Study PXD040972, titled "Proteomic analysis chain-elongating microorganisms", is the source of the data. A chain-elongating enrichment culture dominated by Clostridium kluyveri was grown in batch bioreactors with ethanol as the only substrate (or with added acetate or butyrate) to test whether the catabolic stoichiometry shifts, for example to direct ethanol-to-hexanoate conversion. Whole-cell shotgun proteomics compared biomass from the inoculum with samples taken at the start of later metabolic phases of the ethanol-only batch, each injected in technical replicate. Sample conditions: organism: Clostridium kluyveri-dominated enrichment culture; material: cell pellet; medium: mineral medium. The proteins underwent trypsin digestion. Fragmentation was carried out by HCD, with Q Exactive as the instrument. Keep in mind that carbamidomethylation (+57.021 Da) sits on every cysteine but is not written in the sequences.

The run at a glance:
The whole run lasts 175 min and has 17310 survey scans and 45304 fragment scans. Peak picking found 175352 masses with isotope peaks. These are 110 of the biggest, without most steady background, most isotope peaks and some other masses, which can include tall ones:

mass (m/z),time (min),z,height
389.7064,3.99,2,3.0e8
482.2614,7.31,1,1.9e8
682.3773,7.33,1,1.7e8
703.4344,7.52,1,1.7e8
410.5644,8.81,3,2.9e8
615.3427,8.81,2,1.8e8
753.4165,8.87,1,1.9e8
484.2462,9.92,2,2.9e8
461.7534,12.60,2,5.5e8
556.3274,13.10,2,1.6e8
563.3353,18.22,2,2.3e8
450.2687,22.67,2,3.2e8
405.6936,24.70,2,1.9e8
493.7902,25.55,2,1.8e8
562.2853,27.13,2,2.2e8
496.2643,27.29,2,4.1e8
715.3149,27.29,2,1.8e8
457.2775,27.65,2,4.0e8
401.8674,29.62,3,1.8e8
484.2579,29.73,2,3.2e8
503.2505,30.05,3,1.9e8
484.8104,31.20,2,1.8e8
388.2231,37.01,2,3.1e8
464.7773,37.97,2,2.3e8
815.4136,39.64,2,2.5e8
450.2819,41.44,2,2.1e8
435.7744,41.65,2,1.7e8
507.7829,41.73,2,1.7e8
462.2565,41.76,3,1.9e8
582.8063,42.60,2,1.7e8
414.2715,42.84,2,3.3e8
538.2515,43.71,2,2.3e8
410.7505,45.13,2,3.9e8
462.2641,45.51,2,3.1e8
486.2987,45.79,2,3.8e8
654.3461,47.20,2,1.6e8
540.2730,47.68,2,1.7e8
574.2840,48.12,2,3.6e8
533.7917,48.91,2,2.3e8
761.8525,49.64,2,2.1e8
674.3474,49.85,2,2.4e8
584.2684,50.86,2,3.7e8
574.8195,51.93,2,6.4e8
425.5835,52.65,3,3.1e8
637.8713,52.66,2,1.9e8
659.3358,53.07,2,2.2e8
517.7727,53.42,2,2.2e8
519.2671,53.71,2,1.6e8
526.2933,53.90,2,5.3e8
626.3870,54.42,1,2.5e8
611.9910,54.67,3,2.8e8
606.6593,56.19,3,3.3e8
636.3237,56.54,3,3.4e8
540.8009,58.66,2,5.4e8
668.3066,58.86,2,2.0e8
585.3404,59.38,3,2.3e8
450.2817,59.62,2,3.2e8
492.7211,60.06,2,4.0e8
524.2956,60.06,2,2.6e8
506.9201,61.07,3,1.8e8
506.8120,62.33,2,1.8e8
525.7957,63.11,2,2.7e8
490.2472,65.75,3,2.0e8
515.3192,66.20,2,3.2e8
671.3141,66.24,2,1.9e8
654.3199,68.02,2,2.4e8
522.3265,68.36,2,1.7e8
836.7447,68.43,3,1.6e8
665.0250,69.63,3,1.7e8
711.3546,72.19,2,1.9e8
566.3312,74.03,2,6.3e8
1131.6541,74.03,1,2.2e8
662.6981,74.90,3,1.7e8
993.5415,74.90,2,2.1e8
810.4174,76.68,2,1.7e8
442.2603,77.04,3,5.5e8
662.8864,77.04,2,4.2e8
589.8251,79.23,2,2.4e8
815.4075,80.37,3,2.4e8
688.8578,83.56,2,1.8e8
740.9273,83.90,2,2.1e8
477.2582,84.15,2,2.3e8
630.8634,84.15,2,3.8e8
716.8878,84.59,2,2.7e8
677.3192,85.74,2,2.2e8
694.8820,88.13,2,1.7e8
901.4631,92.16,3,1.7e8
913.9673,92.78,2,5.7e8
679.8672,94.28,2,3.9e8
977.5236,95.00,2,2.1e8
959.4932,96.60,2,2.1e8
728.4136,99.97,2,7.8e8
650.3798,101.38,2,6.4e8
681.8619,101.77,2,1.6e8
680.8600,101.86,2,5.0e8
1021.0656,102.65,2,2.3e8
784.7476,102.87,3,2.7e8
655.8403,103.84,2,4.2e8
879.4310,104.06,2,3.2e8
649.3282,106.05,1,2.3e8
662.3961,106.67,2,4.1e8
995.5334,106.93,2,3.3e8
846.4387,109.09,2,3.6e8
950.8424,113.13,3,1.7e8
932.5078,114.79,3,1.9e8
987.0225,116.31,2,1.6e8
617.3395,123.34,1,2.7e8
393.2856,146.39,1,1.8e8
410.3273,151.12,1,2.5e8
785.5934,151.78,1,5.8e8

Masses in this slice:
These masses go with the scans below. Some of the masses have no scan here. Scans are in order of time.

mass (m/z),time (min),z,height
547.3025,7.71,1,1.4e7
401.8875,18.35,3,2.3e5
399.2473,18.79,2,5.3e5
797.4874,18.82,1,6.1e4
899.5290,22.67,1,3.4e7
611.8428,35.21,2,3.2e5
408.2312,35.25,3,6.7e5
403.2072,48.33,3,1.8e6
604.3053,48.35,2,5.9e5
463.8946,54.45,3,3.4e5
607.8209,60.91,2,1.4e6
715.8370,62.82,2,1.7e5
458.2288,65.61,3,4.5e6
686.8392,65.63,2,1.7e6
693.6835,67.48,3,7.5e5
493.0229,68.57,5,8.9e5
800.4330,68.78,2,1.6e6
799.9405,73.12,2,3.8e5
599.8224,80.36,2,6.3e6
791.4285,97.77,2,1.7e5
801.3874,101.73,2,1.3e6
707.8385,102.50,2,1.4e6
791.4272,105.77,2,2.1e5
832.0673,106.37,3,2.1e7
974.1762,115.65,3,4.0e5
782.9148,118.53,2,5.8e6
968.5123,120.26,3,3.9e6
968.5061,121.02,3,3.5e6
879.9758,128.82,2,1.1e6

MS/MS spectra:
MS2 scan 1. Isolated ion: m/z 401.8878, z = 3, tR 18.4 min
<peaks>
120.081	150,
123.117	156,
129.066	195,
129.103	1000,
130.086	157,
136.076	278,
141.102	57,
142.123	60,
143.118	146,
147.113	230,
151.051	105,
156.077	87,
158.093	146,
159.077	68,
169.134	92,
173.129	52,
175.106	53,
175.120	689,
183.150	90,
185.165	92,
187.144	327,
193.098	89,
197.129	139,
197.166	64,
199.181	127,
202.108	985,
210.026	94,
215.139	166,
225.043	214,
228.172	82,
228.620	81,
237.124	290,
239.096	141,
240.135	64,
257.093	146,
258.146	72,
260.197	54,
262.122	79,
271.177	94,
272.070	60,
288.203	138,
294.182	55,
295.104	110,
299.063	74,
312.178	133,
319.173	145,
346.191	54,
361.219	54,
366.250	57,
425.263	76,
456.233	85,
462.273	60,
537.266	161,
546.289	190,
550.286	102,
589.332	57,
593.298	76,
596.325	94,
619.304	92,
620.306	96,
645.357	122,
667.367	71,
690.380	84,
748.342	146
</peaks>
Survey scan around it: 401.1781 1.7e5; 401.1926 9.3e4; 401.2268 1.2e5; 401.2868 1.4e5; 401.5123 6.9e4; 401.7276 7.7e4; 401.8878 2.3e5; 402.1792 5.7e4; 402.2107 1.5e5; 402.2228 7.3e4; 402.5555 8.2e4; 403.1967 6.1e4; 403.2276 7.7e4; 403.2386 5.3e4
Labelled peaks: {"175.120": "y1 +R", "319.173": "y3 +GS", "456.233": "y4 +H", "228.620": "y4^2", "619.304": "y5 +Y", "748.342": "y6 +E", "158.093": "y1-NH3", "136.076": "Imm-Y"}
Sequences that fit:
- KITIEYHGSR (99%)

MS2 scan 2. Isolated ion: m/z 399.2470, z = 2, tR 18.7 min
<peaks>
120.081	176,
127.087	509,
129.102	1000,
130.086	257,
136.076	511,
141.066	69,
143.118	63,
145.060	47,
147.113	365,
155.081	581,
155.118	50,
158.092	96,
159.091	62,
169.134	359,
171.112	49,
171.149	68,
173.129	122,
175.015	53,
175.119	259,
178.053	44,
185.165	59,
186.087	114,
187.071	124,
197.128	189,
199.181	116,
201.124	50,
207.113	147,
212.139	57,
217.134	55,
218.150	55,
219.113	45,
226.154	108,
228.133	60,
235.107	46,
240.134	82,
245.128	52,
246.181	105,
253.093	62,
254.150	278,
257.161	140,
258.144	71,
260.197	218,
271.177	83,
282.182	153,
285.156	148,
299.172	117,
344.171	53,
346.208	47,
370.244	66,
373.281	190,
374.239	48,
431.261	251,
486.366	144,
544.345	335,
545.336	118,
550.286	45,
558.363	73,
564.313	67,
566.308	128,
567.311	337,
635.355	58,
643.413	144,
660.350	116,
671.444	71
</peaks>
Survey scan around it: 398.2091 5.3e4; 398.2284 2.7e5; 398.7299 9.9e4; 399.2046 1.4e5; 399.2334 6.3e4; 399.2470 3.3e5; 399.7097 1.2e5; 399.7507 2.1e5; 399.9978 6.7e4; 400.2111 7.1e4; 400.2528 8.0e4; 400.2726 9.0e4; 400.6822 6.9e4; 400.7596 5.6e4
Labelled peaks: {"147.113": "y1 +K", "246.181": "y2 +V", "374.239": "y4 +GA", "431.261": "y5 +G", "544.345": "y6 +I", "643.413": "y7 +V", "155.081": "b2 +GP", "254.150": "b3 +V", "129.102": "y1-H2O", "130.086": "y1-NH3", "127.087": "a2", "226.154": "a3", "186.087": "GGA internal", "228.133": "IGG internal", "285.156": "GGAV internal", "299.172": "IGGA internal"}
Sequences that fit:
- GPVIGGAVK (99%)

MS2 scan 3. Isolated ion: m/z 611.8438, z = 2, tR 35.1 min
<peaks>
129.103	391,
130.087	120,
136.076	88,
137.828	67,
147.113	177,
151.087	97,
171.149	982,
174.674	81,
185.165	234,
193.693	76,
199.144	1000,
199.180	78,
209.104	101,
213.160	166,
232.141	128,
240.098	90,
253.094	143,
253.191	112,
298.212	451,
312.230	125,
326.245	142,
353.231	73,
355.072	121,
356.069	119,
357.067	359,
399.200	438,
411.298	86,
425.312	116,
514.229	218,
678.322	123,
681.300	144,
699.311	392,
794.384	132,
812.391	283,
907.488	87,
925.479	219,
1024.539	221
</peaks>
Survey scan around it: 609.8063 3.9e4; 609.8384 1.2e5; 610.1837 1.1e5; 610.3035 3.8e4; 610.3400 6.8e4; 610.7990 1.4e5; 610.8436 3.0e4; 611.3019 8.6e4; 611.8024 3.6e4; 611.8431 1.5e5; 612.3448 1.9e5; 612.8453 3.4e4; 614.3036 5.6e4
Labelled peaks: {"147.113": "y1 +K", "399.200": "y3 +HD", "514.229": "y4 +N(+0.98)", "699.311": "y6 +GQ", "812.391": "y7 +L", "925.479": "y8 +L", "1024.539": "y9 +V", "199.144": "b2 +VV", "298.212": "b3 +V", "411.298": "b4 +L", "129.103": "y1-H2O", "130.087": "y1-NH3", "681.300": "y6-H2O", "794.384": "y7-H2O", "171.149": "a2", "185.165": "VL-CO internal", "213.160": "VL internal", "253.094": "N(+0.98)H internal", "312.230": "VVL internal", "326.245": "VLL internal", "425.312": "VVLL internal"}
Sequences that fit:
- VVVLLGQN(+0.98)HDK (98%)

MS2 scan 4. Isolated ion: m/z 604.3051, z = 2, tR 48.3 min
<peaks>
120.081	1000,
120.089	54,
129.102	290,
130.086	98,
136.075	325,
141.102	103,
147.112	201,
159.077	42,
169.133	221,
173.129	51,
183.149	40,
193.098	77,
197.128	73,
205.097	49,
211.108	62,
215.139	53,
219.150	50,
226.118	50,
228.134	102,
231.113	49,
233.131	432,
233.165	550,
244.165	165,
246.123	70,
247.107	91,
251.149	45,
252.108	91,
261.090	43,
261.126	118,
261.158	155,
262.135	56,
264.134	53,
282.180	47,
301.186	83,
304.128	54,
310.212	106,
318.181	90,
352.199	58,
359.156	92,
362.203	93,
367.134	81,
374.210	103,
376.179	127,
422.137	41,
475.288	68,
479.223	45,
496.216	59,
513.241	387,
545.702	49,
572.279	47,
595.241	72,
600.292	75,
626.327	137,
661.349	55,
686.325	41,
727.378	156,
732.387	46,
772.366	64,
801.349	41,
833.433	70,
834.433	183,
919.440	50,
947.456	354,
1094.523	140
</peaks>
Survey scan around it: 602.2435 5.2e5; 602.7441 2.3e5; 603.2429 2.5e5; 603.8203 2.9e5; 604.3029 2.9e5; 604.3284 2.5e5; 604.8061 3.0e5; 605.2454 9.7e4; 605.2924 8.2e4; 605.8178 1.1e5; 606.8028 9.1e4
Labelled peaks: {"147.112": "y1 +K", "262.135": "y2 +D", "376.179": "y3 +N", "513.241": "y4 +H", "626.327": "y5 +I", "727.378": "y6 +T", "947.456": "y8 +GY", "1094.523": "y9 +F", "261.158": "b2 +IF", "318.181": "b3 +G", "129.102": "y1-H2O", "130.086": "y1-NH3", "359.156": "y3-NH3", "496.216": "y4-NH3", "233.165": "a2", "197.128": "TI-H2O internal", "205.097": "FG internal", "215.139": "TI internal", "251.149": "IH internal", "252.108": "HN internal", "352.199": "TIH internal", "367.134": "HND internal", "120.081": "Imm-F", "136.075": "Imm-Y"}
Sequences that fit:
- IFGYTIHNDK (90%)

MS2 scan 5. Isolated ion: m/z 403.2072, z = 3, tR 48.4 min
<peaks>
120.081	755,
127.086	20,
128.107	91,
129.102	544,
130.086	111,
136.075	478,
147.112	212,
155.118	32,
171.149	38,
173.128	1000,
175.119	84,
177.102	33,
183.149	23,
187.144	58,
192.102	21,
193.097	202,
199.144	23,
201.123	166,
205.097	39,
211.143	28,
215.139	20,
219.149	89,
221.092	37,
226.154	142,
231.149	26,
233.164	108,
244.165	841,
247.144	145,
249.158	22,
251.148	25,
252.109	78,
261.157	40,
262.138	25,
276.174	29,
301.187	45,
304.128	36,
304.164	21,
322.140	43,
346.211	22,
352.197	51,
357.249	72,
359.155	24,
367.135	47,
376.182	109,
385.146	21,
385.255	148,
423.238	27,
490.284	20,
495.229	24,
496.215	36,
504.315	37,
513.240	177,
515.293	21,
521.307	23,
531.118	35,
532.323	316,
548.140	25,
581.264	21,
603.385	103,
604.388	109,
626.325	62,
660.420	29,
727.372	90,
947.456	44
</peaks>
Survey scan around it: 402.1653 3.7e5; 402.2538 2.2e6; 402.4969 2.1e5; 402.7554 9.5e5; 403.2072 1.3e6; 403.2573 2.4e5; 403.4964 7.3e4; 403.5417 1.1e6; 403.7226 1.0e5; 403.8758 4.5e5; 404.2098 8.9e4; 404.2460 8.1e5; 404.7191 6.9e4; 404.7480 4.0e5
Same neutral mass as scan 4, in a different charge state and at about the same time. Recurring here: scan 4's b2, y1, y2, y3, y4, y5, y6 and y8.
Labelled peaks: {"147.112": "y1 +K", "262.138": "y2 +D", "376.182": "y3 +N", "513.240": "y4 +H", "626.325": "y5 +I", "727.372": "y6 +T", "947.456": "y8 +GY", "261.157": "b2 +IF", "129.102": "y1-H2O", "130.086": "y1-NH3", "359.155": "y3-NH3", "495.229": "y4-H2O", "496.215": "y4-NH3", "233.164": "a2", "304.128": "GYT-H2O internal", "322.140": "GYT internal", "352.197": "TIH internal", "367.135": "HND internal", "120.081": "Imm-F", "136.075": "Imm-Y"}
Sequences that fit:
- IFGYTIHNDK (99%)

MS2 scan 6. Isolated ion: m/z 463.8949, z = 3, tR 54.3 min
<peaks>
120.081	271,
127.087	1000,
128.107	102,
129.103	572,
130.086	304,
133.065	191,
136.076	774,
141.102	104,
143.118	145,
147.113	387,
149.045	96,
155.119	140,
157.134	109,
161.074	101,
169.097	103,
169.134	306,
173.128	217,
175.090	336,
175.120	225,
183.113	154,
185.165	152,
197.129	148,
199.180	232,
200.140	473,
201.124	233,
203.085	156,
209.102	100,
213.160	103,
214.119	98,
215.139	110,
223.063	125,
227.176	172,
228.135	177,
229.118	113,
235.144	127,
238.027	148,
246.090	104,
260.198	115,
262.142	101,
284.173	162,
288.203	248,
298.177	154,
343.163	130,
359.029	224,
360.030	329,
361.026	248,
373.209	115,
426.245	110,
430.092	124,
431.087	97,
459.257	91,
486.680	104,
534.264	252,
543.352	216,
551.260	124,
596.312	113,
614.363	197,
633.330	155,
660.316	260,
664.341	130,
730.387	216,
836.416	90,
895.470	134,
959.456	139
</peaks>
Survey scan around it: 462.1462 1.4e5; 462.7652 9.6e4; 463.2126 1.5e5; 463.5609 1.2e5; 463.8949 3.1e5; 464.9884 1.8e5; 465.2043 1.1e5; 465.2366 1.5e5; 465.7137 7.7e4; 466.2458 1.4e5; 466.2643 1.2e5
Labelled peaks: {"147.113": "y1 +K", "284.173": "y2 +H", "426.245": "y4 +AA", "660.316": "y6 +SM(+15.99)", "959.456": "y9 +DAL", "203.085": "b2 +AM", "129.103": "y1-H2O", "130.086": "y1-NH3", "596.312": "y6-CH4SO", "895.470": "y9-CH4SO", "175.090": "a2"}
Sequences that fit:
- AMNIDALSM(+15.99)AAHK with an M+1 precursor (85%)

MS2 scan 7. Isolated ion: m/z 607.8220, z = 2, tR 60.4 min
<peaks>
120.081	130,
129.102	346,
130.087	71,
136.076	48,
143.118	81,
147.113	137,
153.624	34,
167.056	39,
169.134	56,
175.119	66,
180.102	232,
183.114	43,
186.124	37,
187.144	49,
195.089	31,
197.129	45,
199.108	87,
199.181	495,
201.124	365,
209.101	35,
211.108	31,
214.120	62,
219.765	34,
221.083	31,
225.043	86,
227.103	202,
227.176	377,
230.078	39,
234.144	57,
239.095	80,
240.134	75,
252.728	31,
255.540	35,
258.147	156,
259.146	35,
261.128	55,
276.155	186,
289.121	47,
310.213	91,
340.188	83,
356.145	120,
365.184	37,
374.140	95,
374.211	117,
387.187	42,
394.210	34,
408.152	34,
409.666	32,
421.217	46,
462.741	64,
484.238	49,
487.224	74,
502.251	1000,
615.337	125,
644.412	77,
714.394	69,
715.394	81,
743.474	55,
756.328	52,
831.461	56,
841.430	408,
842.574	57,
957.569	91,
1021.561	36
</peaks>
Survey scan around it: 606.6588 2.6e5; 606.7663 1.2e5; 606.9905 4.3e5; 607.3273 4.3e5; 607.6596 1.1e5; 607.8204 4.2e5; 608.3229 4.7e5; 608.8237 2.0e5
Labelled peaks: {"147.113": "y1 +K", "276.155": "y2 +E", "502.251": "y4 +PE", "615.337": "y5 +I", "841.430": "y7 +PE", "421.217": "y7^2", "227.176": "b2 +LL", "374.211": "b3 +M(+15.99)", "129.102": "y1-H2O", "130.087": "y1-NH3", "258.147": "y2-H2O", "387.187": "y3-H2O", "484.238": "y4-H2O", "310.213": "b3-CH4SO", "199.181": "a2", "199.108": "PE-CO internal", "227.103": "PE internal", "261.128": "LM(+15.99) internal", "340.188": "PEI internal", "356.145": "PEE internal", "374.140": "M(+15.99)PE internal", "487.224": "LM(+15.99)PE internal"}
Sequences that fit:
- LLM(+15.99)PEIPEEK (99%)

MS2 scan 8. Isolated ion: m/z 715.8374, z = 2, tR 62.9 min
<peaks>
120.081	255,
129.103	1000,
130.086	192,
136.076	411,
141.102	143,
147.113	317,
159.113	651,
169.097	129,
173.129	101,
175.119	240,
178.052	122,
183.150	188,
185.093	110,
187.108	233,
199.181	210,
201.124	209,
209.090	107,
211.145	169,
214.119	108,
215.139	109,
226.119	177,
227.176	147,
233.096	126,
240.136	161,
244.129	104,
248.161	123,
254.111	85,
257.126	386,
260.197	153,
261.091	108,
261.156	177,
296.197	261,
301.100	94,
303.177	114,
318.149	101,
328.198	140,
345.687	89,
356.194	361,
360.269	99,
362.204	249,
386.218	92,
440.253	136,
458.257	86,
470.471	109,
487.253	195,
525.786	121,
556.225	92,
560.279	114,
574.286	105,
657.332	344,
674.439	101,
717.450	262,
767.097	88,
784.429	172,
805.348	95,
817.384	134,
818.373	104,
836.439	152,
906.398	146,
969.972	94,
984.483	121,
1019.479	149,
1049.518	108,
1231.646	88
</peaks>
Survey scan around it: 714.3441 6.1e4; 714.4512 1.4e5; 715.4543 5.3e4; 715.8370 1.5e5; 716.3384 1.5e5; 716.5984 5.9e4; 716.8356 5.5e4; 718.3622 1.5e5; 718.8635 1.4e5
Labelled peaks: {"147.113": "y1 +K", "261.156": "y2 +N", "362.204": "y3 +T", "984.483": "y9", "187.108": "b2 +SV", "318.149": "b3 +M", "129.103": "y1-H2O", "130.086": "y1-NH3", "244.129": "y2-NH3", "458.257": "y4-NH3", "169.097": "b2-H2O", "159.113": "a2", "120.081": "Imm-F"}
Sequences that fit:
- SVMEAM(+15.99)GSFLTNK (99%)

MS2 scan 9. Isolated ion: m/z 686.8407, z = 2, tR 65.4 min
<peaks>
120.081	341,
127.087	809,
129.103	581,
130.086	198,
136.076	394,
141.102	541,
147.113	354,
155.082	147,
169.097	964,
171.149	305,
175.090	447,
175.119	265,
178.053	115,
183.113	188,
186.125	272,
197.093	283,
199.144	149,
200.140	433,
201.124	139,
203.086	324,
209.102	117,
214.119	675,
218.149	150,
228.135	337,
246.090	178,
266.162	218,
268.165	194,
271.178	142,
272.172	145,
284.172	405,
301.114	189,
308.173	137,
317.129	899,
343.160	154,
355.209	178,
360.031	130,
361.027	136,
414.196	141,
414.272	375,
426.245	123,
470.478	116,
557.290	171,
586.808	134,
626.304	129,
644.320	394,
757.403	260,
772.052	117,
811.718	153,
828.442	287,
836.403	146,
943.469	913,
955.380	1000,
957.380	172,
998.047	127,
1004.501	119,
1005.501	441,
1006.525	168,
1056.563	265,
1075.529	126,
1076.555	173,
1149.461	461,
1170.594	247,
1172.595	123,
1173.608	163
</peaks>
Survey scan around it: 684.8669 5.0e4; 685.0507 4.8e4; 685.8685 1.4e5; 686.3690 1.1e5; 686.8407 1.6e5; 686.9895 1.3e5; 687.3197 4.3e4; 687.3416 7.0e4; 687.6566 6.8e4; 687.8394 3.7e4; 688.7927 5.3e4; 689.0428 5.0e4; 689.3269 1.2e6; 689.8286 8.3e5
Labelled peaks: {"147.113": "y1 +K", "284.172": "y2 +H", "355.209": "y3 +A", "426.245": "y4 +A", "557.290": "y5 +M", "644.320": "y6 +S", "757.403": "y7 +L", "828.442": "y8 +A", "943.469": "y9 +D", "1056.563": "y10 +I", "1170.594": "y11 +N", "203.086": "b2 +AM", "317.129": "b3 +N", "129.103": "y1-H2O", "130.086": "y1-NH3", "266.162": "y2-H2O", "626.304": "y6-H2O", "175.090": "a2", "343.160": "NID internal", "414.196": "NIDA internal"}
Sequences that fit:
- AMNIDALSMAAHK (99%)

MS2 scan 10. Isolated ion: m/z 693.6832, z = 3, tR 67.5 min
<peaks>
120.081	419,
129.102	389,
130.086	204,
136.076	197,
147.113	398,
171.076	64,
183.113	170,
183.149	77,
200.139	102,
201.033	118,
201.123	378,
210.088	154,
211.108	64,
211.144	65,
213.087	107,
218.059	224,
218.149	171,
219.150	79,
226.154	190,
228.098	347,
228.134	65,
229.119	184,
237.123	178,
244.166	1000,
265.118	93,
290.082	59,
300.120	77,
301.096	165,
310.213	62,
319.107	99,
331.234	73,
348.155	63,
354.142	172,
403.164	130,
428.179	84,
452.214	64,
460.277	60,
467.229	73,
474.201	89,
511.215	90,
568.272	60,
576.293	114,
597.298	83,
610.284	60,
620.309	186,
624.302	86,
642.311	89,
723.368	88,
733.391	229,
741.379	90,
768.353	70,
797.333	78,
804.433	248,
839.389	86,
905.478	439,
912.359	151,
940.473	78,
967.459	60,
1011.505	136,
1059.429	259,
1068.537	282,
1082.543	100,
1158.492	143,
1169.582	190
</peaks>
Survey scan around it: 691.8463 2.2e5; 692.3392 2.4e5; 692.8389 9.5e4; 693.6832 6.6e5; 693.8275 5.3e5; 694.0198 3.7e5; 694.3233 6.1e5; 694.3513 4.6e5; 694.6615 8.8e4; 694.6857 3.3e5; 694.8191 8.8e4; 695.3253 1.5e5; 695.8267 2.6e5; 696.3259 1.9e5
Labelled peaks: {"147.113": "y1 +K", "244.166": "y2 +P", "597.298": "y5 +HTD", "940.473": "y8 +ETI", "1011.505": "y9 +A", "1082.543": "y10 +A", "211.144": "b2 +LP", "642.311": "b7", "741.379": "b8 +V", "1068.537": "b11 +QQA", "129.102": "y1-H2O", "130.086": "y1-NH3", "226.154": "y2-H2O", "452.214": "b5-H2O", "624.302": "b7-H2O", "723.368": "b8-H2O", "183.149": "a2", "300.120": "PDS internal", "354.142": "HTD internal", "428.179": "PDSGA internal"}
Sequences that fit:
- LPDSGATVQQAAETIHTDPK (90%)

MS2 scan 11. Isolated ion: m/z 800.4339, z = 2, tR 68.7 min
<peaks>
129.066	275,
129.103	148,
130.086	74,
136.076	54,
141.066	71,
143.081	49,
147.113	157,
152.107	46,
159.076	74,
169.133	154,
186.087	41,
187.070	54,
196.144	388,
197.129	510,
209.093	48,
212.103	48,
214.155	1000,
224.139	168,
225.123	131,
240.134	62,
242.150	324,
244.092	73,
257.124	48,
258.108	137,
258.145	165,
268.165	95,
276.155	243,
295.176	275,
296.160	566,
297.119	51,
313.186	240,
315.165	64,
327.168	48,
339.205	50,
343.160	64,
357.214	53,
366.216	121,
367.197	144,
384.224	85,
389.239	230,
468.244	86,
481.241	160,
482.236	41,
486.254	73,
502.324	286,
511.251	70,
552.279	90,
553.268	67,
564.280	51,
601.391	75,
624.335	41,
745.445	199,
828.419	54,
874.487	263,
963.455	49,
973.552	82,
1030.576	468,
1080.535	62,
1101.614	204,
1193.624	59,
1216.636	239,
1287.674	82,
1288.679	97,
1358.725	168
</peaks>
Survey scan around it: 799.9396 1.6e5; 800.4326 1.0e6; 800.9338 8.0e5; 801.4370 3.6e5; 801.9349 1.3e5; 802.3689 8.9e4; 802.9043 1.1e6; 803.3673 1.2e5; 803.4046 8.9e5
Labelled peaks: {"147.113": "y1 +K", "276.155": "y2 +E", "389.239": "y3 +I", "502.324": "y4 +I", "601.391": "y5 +V", "745.445": "y7 +GS", "874.487": "y8 +E", "973.552": "y9 +V", "1030.576": "y10 +G", "1101.614": "y11 +A", "1216.636": "y12 +N(+0.98)", "1287.674": "y13 +A", "1358.725": "y14 +A", "242.150": "b2 +QI", "313.186": "b3 +A", "384.224": "b4 +A", "129.103": "y1-H2O", "130.086": "y1-NH3", "258.145": "y2-H2O", "224.139": "b2-H2O", "225.123": "b2-NH3", "295.176": "b3-H2O", "296.160": "b3-NH3", "366.216": "b4-H2O", "367.197": "b4-NH3", "481.241": "b5-H2O", "552.279": "b6-H2O", "1080.535": "b12-H2O", "1193.624": "b13-H2O", "214.155": "a2", "129.066": "AG internal", "143.081": "AA internal", "159.076": "AN(+0.98)-CO internal", "187.070": "AN(+0.98) internal", "244.092": "N(+0.98)AG internal", "258.108": "AAN(+0.98) internal", "343.160": "N(+0.98)AGV internal", "357.214": "GSVI internal", "1288.679": "y13 13C"}
Sequences that fit:
- QIAAN(+0.98)AGVEGSVIIEK (99%)

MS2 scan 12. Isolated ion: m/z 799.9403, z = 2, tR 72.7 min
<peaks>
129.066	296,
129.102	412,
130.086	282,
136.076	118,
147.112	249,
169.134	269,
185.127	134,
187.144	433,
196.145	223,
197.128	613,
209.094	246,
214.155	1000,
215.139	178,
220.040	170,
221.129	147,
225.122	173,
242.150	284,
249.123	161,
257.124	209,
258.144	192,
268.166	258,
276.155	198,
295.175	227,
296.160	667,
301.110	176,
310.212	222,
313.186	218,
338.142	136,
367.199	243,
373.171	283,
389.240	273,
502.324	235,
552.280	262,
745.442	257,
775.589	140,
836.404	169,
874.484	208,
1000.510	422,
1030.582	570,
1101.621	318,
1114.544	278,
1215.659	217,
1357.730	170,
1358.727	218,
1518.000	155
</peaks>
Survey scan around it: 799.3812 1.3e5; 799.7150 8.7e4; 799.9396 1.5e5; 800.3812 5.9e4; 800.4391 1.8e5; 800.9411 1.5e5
Against scan 11, this peptide measures about 0.99 Da lighter. Shared peaks include scan 11's y1, y2, y3, y4, y7, y8, y10 and y11. Shifted by that mass: that scan's y12 to 1215.659, y14 to 1357.730.
Labelled peaks: {"147.112": "y1 +K", "276.155": "y2 +E", "389.240": "y3 +I", "502.324": "y4 +I", "745.442": "y7 +GSV", "874.484": "y8 +E", "1030.582": "y10 +GV", "1101.621": "y11 +A", "1215.659": "y12 +N", "1357.730": "y14 +AA", "242.150": "b2 +QI", "313.186": "b3 +A", "129.102": "y1-H2O", "130.086": "y1-NH3", "258.144": "y2-H2O", "225.122": "b2-NH3", "295.175": "b3-H2O", "296.160": "b3-NH3", "367.199": "b4-NH3", "552.280": "b6-NH3", "214.155": "a2", "129.066": "AG internal", "185.127": "IA internal", "257.124": "AAN internal", "373.171": "VEGS internal", "1358.727": "y14 13C"}
Sequences that fit:
- QIAANAGVEGSVIIEK (99%)

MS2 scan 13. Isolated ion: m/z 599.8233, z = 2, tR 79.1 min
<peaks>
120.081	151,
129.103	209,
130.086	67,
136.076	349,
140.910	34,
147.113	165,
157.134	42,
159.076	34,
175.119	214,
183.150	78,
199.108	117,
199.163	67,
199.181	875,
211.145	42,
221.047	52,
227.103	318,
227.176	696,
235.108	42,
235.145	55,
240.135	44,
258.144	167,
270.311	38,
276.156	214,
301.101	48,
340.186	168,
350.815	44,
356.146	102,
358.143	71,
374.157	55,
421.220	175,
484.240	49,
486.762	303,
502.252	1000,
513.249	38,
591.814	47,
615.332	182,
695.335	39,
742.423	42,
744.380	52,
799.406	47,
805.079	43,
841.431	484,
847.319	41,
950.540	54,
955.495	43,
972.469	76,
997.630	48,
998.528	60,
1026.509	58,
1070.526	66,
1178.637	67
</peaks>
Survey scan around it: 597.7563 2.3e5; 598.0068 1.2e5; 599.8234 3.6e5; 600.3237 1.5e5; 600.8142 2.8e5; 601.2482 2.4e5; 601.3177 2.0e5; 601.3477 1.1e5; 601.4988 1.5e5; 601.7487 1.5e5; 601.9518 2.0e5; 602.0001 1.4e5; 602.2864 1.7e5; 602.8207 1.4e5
Against scan 7, this peptide measures about 16.00 Da lighter. Shared peaks include scan 7's b2, y1, y2, y4, y5, y7 and y7^2.
Labelled peaks: {"147.113": "y1 +K", "276.156": "y2 +E", "502.252": "y4 +PE", "615.332": "y5 +I", "744.380": "y6 +E", "841.431": "y7 +P", "421.220": "y7^2", "972.469": "y8 +M", "227.176": "b2 +LL", "129.103": "y1-H2O", "130.086": "y1-NH3", "258.144": "y2-H2O", "484.240": "y4-H2O", "199.181": "a2", "183.150": "IP-CO internal", "199.108": "PE-CO internal", "211.145": "IP internal", "227.103": "PE internal", "340.186": "PEI internal", "356.146": "PEE internal", "358.143": "MPE internal"}
Sequences that fit:
- LLMPEIPEEK (99%)

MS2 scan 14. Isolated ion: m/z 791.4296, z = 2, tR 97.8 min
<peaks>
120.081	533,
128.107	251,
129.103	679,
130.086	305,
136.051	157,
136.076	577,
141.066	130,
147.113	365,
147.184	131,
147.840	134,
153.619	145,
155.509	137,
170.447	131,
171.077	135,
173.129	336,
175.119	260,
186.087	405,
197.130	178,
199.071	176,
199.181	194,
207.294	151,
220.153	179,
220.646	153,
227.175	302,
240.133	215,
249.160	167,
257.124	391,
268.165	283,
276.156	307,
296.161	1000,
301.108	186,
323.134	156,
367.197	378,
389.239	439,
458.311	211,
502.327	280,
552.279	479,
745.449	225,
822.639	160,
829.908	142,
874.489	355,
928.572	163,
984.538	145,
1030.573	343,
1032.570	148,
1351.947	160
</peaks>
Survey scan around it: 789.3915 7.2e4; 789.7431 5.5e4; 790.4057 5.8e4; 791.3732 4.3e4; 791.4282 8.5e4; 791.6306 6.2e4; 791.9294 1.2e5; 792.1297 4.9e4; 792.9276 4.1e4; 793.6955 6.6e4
Against scan 12, this peptide measures about 17.02 Da lighter. The peaks in common include that scan's y1, y2, y3, y4, y7, y8 and y10. Moved by the same mass: scan 12's b3 to 296.161.
Labelled peaks: {"147.113": "y1 +K", "276.156": "y2 +E", "389.239": "y3 +I", "502.327": "y4 +I", "745.449": "y7 +GSV", "874.489": "y8 +E", "1030.573": "y10 +GV", "296.161": "b3 +(-17.03)-QIA", "367.197": "b4 +A", "552.279": "b6 +NA", "129.103": "y1-H2O", "130.086": "y1-NH3", "197.130": "a2", "268.165": "a3", "257.124": "AAN internal"}
Sequences that fit:
- (-17.03)-QIAANAGVEGSVIIEK (99%)

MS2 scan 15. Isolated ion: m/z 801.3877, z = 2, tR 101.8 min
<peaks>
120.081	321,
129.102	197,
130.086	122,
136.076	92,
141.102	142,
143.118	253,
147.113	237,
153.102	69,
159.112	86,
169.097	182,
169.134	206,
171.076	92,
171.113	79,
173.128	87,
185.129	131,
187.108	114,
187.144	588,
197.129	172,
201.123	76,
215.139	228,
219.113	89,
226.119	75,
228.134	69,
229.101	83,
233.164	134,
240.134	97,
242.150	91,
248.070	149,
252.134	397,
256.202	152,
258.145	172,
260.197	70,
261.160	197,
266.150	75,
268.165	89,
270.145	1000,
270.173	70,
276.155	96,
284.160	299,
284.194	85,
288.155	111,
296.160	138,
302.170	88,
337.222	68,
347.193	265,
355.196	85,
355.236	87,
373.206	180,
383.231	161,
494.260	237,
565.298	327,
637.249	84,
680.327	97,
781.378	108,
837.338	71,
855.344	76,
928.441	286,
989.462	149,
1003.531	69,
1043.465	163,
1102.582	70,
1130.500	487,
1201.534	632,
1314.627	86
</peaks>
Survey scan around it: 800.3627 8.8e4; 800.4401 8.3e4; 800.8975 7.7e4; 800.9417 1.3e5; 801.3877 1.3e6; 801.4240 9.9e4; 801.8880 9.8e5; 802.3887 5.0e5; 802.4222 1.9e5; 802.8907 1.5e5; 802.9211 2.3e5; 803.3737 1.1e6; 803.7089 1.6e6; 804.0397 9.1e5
Labelled peaks: {"147.113": "y1 +K", "276.155": "y2 +E", "347.193": "y3 +A", "494.260": "y4 +F", "565.298": "y5 +A", "680.327": "y6 +D", "781.378": "y7 +T", "928.441": "y8 +F", "1043.465": "y9 +D", "1130.500": "y10 +S", "1201.534": "y11 +A", "1314.627": "y12 +I", "187.108": "b2 +VS", "288.155": "b3 +T", "129.102": "y1-H2O", "130.086": "y1-NH3", "258.145": "y2-H2O", "169.097": "b2-H2O", "270.145": "b3-H2O", "383.231": "b4-H2O", "159.112": "a2", "185.129": "IA internal", "187.144": "TI-CO internal", "197.129": "TI-H2O internal", "215.139": "TI internal", "219.113": "AF internal", "284.160": "STI-H2O internal", "302.170": "STI internal", "373.206": "STIA internal", "120.081": "Imm-F"}
Sequences that fit:
- VSTIASDFTDAFAEK (99%)

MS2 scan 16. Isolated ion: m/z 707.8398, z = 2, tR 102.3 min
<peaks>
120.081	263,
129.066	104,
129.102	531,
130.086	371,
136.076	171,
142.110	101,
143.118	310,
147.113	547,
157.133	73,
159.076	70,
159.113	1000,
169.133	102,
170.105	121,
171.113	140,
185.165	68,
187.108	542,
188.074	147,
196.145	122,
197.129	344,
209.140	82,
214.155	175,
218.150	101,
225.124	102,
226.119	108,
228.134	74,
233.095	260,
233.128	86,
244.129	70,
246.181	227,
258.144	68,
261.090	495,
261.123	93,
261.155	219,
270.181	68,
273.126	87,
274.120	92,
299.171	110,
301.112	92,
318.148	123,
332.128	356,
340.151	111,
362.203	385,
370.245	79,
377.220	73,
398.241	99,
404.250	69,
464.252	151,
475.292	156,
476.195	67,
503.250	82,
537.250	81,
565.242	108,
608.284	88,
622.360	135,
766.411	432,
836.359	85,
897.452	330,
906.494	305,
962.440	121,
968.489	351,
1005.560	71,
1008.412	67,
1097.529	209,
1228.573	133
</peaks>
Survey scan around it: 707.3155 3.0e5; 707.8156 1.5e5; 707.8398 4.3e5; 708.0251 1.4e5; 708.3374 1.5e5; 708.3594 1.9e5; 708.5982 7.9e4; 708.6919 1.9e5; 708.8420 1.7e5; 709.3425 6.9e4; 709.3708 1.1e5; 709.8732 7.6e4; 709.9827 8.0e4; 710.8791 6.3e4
Relative to scan 8, this peptide measures about 16.00 Da lighter. The peaks in common include scan 8's b2, b3, y1, y2 and y3. Shifted by that mass: that scan's y9 to 968.489.
Labelled peaks: {"147.113": "y1 +K", "261.155": "y2 +N", "362.203": "y3 +T", "475.292": "y4 +L", "622.360": "y5 +F", "766.411": "y7 +GS", "897.452": "y8 +M", "968.489": "y9 +A", "1097.529": "y10 +E", "1228.573": "y11 +M", "187.108": "b2 +SV", "318.148": "b3 +M", "129.102": "y1-H2O", "130.086": "y1-NH3", "244.129": "y2-NH3", "159.113": "a2", "233.095": "ME-CO internal", "261.090": "ME internal", "332.128": "MEA internal", "120.081": "Imm-F"}
Sequences that fit:
- SVMEAMGSFLTNK (99%)

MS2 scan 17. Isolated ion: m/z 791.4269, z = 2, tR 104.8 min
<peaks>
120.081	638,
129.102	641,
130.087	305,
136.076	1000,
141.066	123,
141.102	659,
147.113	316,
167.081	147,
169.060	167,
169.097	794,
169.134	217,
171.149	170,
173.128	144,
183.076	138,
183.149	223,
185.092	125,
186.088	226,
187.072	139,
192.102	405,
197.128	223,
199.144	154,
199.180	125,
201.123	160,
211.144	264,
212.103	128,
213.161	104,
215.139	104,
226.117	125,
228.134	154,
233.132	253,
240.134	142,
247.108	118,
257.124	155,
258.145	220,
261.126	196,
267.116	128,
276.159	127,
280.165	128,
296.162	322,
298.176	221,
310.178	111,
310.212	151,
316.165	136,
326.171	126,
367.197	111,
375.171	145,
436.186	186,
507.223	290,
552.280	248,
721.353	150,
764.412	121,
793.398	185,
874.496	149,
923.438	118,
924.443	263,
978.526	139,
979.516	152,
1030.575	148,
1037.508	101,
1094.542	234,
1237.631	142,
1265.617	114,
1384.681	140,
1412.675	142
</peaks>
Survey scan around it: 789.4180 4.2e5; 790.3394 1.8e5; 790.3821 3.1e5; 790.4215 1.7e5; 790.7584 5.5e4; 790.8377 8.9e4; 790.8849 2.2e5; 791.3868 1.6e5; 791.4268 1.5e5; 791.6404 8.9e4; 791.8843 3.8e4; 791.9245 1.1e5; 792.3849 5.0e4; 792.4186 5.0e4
Same precursor as scan 14, but 7 min later. The peaks in common include scan 14's b3, b4, b6, y1, y2, y8 and y10.
Labelled peaks: {"147.113": "y1 +K", "276.159": "y2 +E", "874.496": "y8", "1030.575": "y10 +GV", "296.162": "b3 +(-17.03)-QIA", "367.197": "b4 +A", "552.280": "b6 +NA", "129.102": "y1-H2O", "130.087": "y1-NH3", "258.145": "y2-H2O", "197.128": "a2"}
Sequences that fit:
- (-17.03)-QIAANAGVEGSVIIEK (90%)

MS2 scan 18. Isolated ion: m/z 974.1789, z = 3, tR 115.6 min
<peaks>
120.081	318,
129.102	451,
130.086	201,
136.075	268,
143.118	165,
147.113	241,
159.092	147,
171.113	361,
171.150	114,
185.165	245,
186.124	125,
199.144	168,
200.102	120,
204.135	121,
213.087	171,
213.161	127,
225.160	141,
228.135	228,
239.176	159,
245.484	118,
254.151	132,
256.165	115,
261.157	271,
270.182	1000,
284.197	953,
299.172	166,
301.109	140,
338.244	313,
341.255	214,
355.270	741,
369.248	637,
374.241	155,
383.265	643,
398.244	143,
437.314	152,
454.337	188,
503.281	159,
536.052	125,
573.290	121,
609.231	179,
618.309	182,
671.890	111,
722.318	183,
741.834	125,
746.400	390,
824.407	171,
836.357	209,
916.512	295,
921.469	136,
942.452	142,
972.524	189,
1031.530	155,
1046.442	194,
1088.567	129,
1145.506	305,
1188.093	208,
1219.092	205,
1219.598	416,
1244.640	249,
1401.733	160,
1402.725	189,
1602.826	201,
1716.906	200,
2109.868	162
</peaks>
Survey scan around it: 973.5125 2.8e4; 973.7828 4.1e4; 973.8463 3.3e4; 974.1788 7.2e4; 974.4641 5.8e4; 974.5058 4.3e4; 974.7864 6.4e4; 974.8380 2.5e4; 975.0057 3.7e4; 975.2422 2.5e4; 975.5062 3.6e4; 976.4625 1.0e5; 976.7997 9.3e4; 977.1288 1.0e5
Labelled peaks: {"147.113": "y1 +K", "204.135": "y2 +G", "261.157": "y3 +G", "374.241": "y4 +L", "503.281": "y5 +E", "618.309": "y6 +D", "746.400": "y7 +K", "916.512": "y9 +GI", "1031.530": "y10 +N(+0.98)", "1402.725": "y13 +EEL", "1602.826": "y15 +SI", "1219.598": "y22^2", "171.113": "b2 +IG", "284.197": "b3 +L", "383.265": "b4 +V", "129.102": "y1-H2O", "130.086": "y1-NH3", "186.124": "y2-H2O", "143.118": "a2", "355.270": "a4", "228.135": "LGG internal", "270.182": "GLV internal", "369.248": "GLVV internal", "609.231": "PSYM(+15.99)N internal", "722.318": "PSYM(+15.99)NI internal", "136.075": "Imm-Y"}
Sequences that fit:
- IGLVVPSYM(+15.99)NINSIEELN(+0.98)GIKDELGGK with an M+1 precursor (90%)

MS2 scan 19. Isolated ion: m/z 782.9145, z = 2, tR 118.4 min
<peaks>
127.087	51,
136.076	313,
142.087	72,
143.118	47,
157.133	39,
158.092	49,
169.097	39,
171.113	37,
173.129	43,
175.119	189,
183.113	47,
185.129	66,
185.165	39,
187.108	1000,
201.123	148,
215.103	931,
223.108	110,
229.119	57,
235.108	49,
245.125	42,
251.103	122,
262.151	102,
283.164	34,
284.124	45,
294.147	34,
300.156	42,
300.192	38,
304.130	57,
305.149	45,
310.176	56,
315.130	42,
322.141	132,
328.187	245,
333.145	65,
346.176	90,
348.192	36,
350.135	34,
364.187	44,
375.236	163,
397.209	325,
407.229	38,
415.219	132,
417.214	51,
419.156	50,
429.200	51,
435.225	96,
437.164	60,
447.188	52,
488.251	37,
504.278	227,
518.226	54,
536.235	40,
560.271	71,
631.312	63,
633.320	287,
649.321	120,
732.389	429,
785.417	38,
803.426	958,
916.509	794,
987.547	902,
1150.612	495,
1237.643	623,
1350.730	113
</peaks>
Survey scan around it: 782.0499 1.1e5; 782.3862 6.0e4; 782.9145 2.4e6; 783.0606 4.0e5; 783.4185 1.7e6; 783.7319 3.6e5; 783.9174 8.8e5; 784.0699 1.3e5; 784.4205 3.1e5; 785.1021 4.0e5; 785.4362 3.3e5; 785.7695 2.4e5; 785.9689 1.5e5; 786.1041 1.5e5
Labelled peaks: {"175.119": "y1 +R", "262.151": "y2 +S", "375.236": "y3 +L", "504.278": "y4 +E", "633.320": "y5 +E", "732.389": "y6 +V", "803.426": "y7 +A", "916.509": "y8 +I", "987.547": "y9 +A", "1150.612": "y10 +Y", "1237.643": "y11 +S", "1350.730": "y12 +L", "215.103": "b2 +DV", "328.187": "b3 +L", "415.219": "b4 +S", "649.321": "b6 +YA", "158.092": "y1-NH3", "245.125": "y2-NH3", "785.417": "y7-H2O", "310.176": "b3-H2O", "397.209": "b4-H2O", "560.271": "b5-H2O", "631.312": "b6-H2O", "187.108": "a2", "300.192": "a3", "143.118": "AV-CO internal", "157.133": "AI-CO internal", "171.113": "AV internal", "173.129": "LS-CO internal", "183.113": "LS-H2O internal", "185.129": "AI internal", "201.123": "LS internal", "223.108": "SY-CO internal", "229.119": "VE internal", "235.108": "YA internal", "251.103": "SY internal", "300.156": "AVE internal", "304.130": "SYA-H2O internal", "322.141": "SYA internal", "346.176": "LSY-H2O internal", "348.192": "YAI internal", "364.187": "LSY internal", "429.200": "AVEE internal", "435.225": "LSYA internal", "136.076": "Imm-Y"}
Sequences that fit:
- DVLSYAIAVEELSR (99%)

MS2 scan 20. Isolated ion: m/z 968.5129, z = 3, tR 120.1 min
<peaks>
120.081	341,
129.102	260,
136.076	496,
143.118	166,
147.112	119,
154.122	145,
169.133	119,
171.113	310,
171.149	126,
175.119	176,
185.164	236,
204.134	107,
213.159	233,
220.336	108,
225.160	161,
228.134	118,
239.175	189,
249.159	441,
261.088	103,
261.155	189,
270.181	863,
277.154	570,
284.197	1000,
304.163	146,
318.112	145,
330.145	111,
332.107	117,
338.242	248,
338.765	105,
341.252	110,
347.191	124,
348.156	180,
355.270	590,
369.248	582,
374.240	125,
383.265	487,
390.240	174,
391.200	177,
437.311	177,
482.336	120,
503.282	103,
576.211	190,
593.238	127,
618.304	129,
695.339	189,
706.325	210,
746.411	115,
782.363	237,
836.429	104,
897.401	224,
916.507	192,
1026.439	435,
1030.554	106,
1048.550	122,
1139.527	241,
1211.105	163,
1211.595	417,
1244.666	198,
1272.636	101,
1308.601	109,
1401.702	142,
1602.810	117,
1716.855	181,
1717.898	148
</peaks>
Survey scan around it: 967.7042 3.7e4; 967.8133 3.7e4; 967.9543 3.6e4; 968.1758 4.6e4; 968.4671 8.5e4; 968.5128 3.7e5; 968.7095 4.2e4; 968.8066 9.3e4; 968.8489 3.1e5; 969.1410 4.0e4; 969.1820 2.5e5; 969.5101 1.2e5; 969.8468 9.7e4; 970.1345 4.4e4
Labelled peaks: {"147.112": "y1 +K", "204.134": "y2 +G", "261.155": "y3 +G", "374.240": "y4 +L", "503.282": "y5 +E", "618.304": "y6 +D", "746.411": "y7 +K", "916.507": "y9 +GI", "1030.554": "y10 +N", "1401.702": "y13 +EEL", "1716.855": "y16 +N(+0.98)SI", "1211.595": "y22^2", "171.113": "b2 +IG", "284.197": "b3 +L", "383.265": "b4 +V", "482.336": "b5 +V", "129.102": "y1-H2O", "143.118": "a2", "355.270": "a4", "228.134": "LGG internal", "270.181": "GLV internal", "330.145": "PSY-H2O internal", "348.156": "PSY internal", "369.248": "GLVV internal", "593.238": "PSYMN internal", "706.325": "PSYMNI internal", "136.076": "Imm-Y"}
Sequences that fit:
- IGLVVPSYMNIN(+0.98)SIEELNGIKDELGGK (40%)
- IGLVVPSYMNINSIEELNGIKDELGGK with an M+1 precursor (35%)
- IGLVVPSYMNINSIEELN(+0.98)GIKDELGGK (5%)
- IGLVVPSYMN(+0.98)INSIEELNGIKDELGGK (5%)

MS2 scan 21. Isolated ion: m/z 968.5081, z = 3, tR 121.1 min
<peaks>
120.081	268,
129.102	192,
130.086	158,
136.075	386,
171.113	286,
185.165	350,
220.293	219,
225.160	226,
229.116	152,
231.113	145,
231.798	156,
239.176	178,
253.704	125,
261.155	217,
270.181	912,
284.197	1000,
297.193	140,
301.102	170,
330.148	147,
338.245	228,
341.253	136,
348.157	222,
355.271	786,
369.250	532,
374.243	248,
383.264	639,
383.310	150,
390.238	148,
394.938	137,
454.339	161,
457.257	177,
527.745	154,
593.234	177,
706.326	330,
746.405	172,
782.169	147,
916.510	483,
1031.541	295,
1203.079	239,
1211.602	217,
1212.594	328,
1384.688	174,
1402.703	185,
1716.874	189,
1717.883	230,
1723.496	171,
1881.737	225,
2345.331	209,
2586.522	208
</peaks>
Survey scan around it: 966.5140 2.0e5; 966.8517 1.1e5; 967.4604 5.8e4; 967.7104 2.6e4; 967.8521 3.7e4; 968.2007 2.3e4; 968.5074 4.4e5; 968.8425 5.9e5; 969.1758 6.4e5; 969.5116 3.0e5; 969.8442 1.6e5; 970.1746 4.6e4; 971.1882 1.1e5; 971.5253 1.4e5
Labelled peaks: {"261.155": "y3 +GGK", "374.243": "y4 +L", "746.405": "y7 +KDE", "916.510": "y9 +GI", "1031.541": "y10 +N(+0.98)", "1402.703": "y13 +EEL", "1716.874": "y16 +NSI", "1211.602": "y22^2", "171.113": "b2 +IG", "284.197": "b3 +L", "383.264": "b4 +V", "129.102": "y1-H2O", "130.086": "y1-NH3", "1384.688": "y13-H2O", "1203.079": "y22-NH3^2", "355.271": "a4", "270.181": "GLV internal", "330.148": "PSY-H2O internal", "348.157": "PSY internal", "369.250": "GLVV internal", "706.326": "PSYMNI internal", "136.075": "Imm-Y", "1717.883": "y16 13C"}
Sequences that fit:
- IGLVVPSYMNINSIEELN(+0.98)GIKDELGGK (90%)

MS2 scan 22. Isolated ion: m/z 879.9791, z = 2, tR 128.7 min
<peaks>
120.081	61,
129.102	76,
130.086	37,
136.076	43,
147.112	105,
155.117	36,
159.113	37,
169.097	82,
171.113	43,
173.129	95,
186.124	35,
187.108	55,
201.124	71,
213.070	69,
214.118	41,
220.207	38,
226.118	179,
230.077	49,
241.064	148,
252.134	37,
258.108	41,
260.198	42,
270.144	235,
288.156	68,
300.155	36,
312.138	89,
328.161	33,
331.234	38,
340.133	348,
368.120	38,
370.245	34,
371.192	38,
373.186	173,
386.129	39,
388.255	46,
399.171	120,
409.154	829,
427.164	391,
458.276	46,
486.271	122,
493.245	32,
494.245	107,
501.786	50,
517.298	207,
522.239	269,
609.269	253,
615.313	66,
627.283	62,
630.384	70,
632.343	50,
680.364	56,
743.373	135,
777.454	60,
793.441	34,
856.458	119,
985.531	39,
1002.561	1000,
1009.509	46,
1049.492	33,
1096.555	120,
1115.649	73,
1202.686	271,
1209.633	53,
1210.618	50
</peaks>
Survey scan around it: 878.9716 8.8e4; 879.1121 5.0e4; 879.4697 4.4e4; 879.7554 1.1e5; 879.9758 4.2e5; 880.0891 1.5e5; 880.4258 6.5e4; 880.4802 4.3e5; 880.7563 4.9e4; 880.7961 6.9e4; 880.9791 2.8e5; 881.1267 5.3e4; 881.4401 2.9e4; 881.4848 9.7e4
Labelled peaks: {"147.112": "y1 +K", "260.198": "y2 +I", "388.255": "y3 +Q", "517.298": "y4 +E", "630.384": "y5 +I", "777.454": "y6 +F", "1002.561": "y8 +PQ", "501.786": "y8^2", "1115.649": "y9 +I", "1202.686": "y10 +S", "129.102": "y1-H2O", "130.086": "y1-NH3", "370.245": "y3-H2O", "985.531": "y8-NH3", "270.144": "SIS-H2O internal", "288.156": "SIS internal", "371.192": "IEQ internal", "373.186": "PQF internal", "486.271": "IPQF internal", "615.313": "PQFIE internal", "743.373": "PQFIEQ internal", "120.081": "Imm-F"}
Sequences that fit:
- CPVSISIPQFIEQIK (99%)

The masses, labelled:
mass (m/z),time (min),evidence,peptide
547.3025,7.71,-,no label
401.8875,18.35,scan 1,KITIEYHGSR
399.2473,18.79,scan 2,GPVIGGAVK
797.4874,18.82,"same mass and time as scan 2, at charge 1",GPVIGGAVK
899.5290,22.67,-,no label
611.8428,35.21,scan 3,VVVLLGQN(+0.98)HDK
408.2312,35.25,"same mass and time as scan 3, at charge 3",VVVLLGQN(+0.98)HDK
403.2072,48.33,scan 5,IFGYTIHNDK
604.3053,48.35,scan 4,IFGYTIHNDK
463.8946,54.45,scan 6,AMNIDALSM(+15.99)AAHK with an M+1 precursor
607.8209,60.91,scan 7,LLM(+15.99)PEIPEEK
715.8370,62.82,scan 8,SVMEAM(+15.99)GSFLTNK
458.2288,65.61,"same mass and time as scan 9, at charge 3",AMNIDALSMAAHK
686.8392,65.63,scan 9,AMNIDALSMAAHK
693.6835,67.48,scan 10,LPDSGATVQQAAETIHTDPK
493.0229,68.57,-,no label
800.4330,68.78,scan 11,QIAAN(+0.98)AGVEGSVIIEK
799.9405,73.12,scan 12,QIAANAGVEGSVIIEK
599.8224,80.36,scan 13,LLMPEIPEEK
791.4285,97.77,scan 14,(-17.03)-QIAANAGVEGSVIIEK
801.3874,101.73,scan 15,VSTIASDFTDAFAEK
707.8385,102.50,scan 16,SVMEAMGSFLTNK
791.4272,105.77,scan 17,(-17.03)-QIAANAGVEGSVIIEK
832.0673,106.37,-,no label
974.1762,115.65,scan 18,IGLVVPSYM(+15.99)NINSIEELN(+0.98)GIKDELGGK with an M+1 precursor
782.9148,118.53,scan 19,DVLSYAIAVEELSR
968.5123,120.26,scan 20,IGLVVPSYMNIN(+0.98)SIEELNGIKDELGGK (uncertain)
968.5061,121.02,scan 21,IGLVVPSYMNINSIEELN(+0.98)GIKDELGGK
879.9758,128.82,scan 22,CPVSISIPQFIEQIK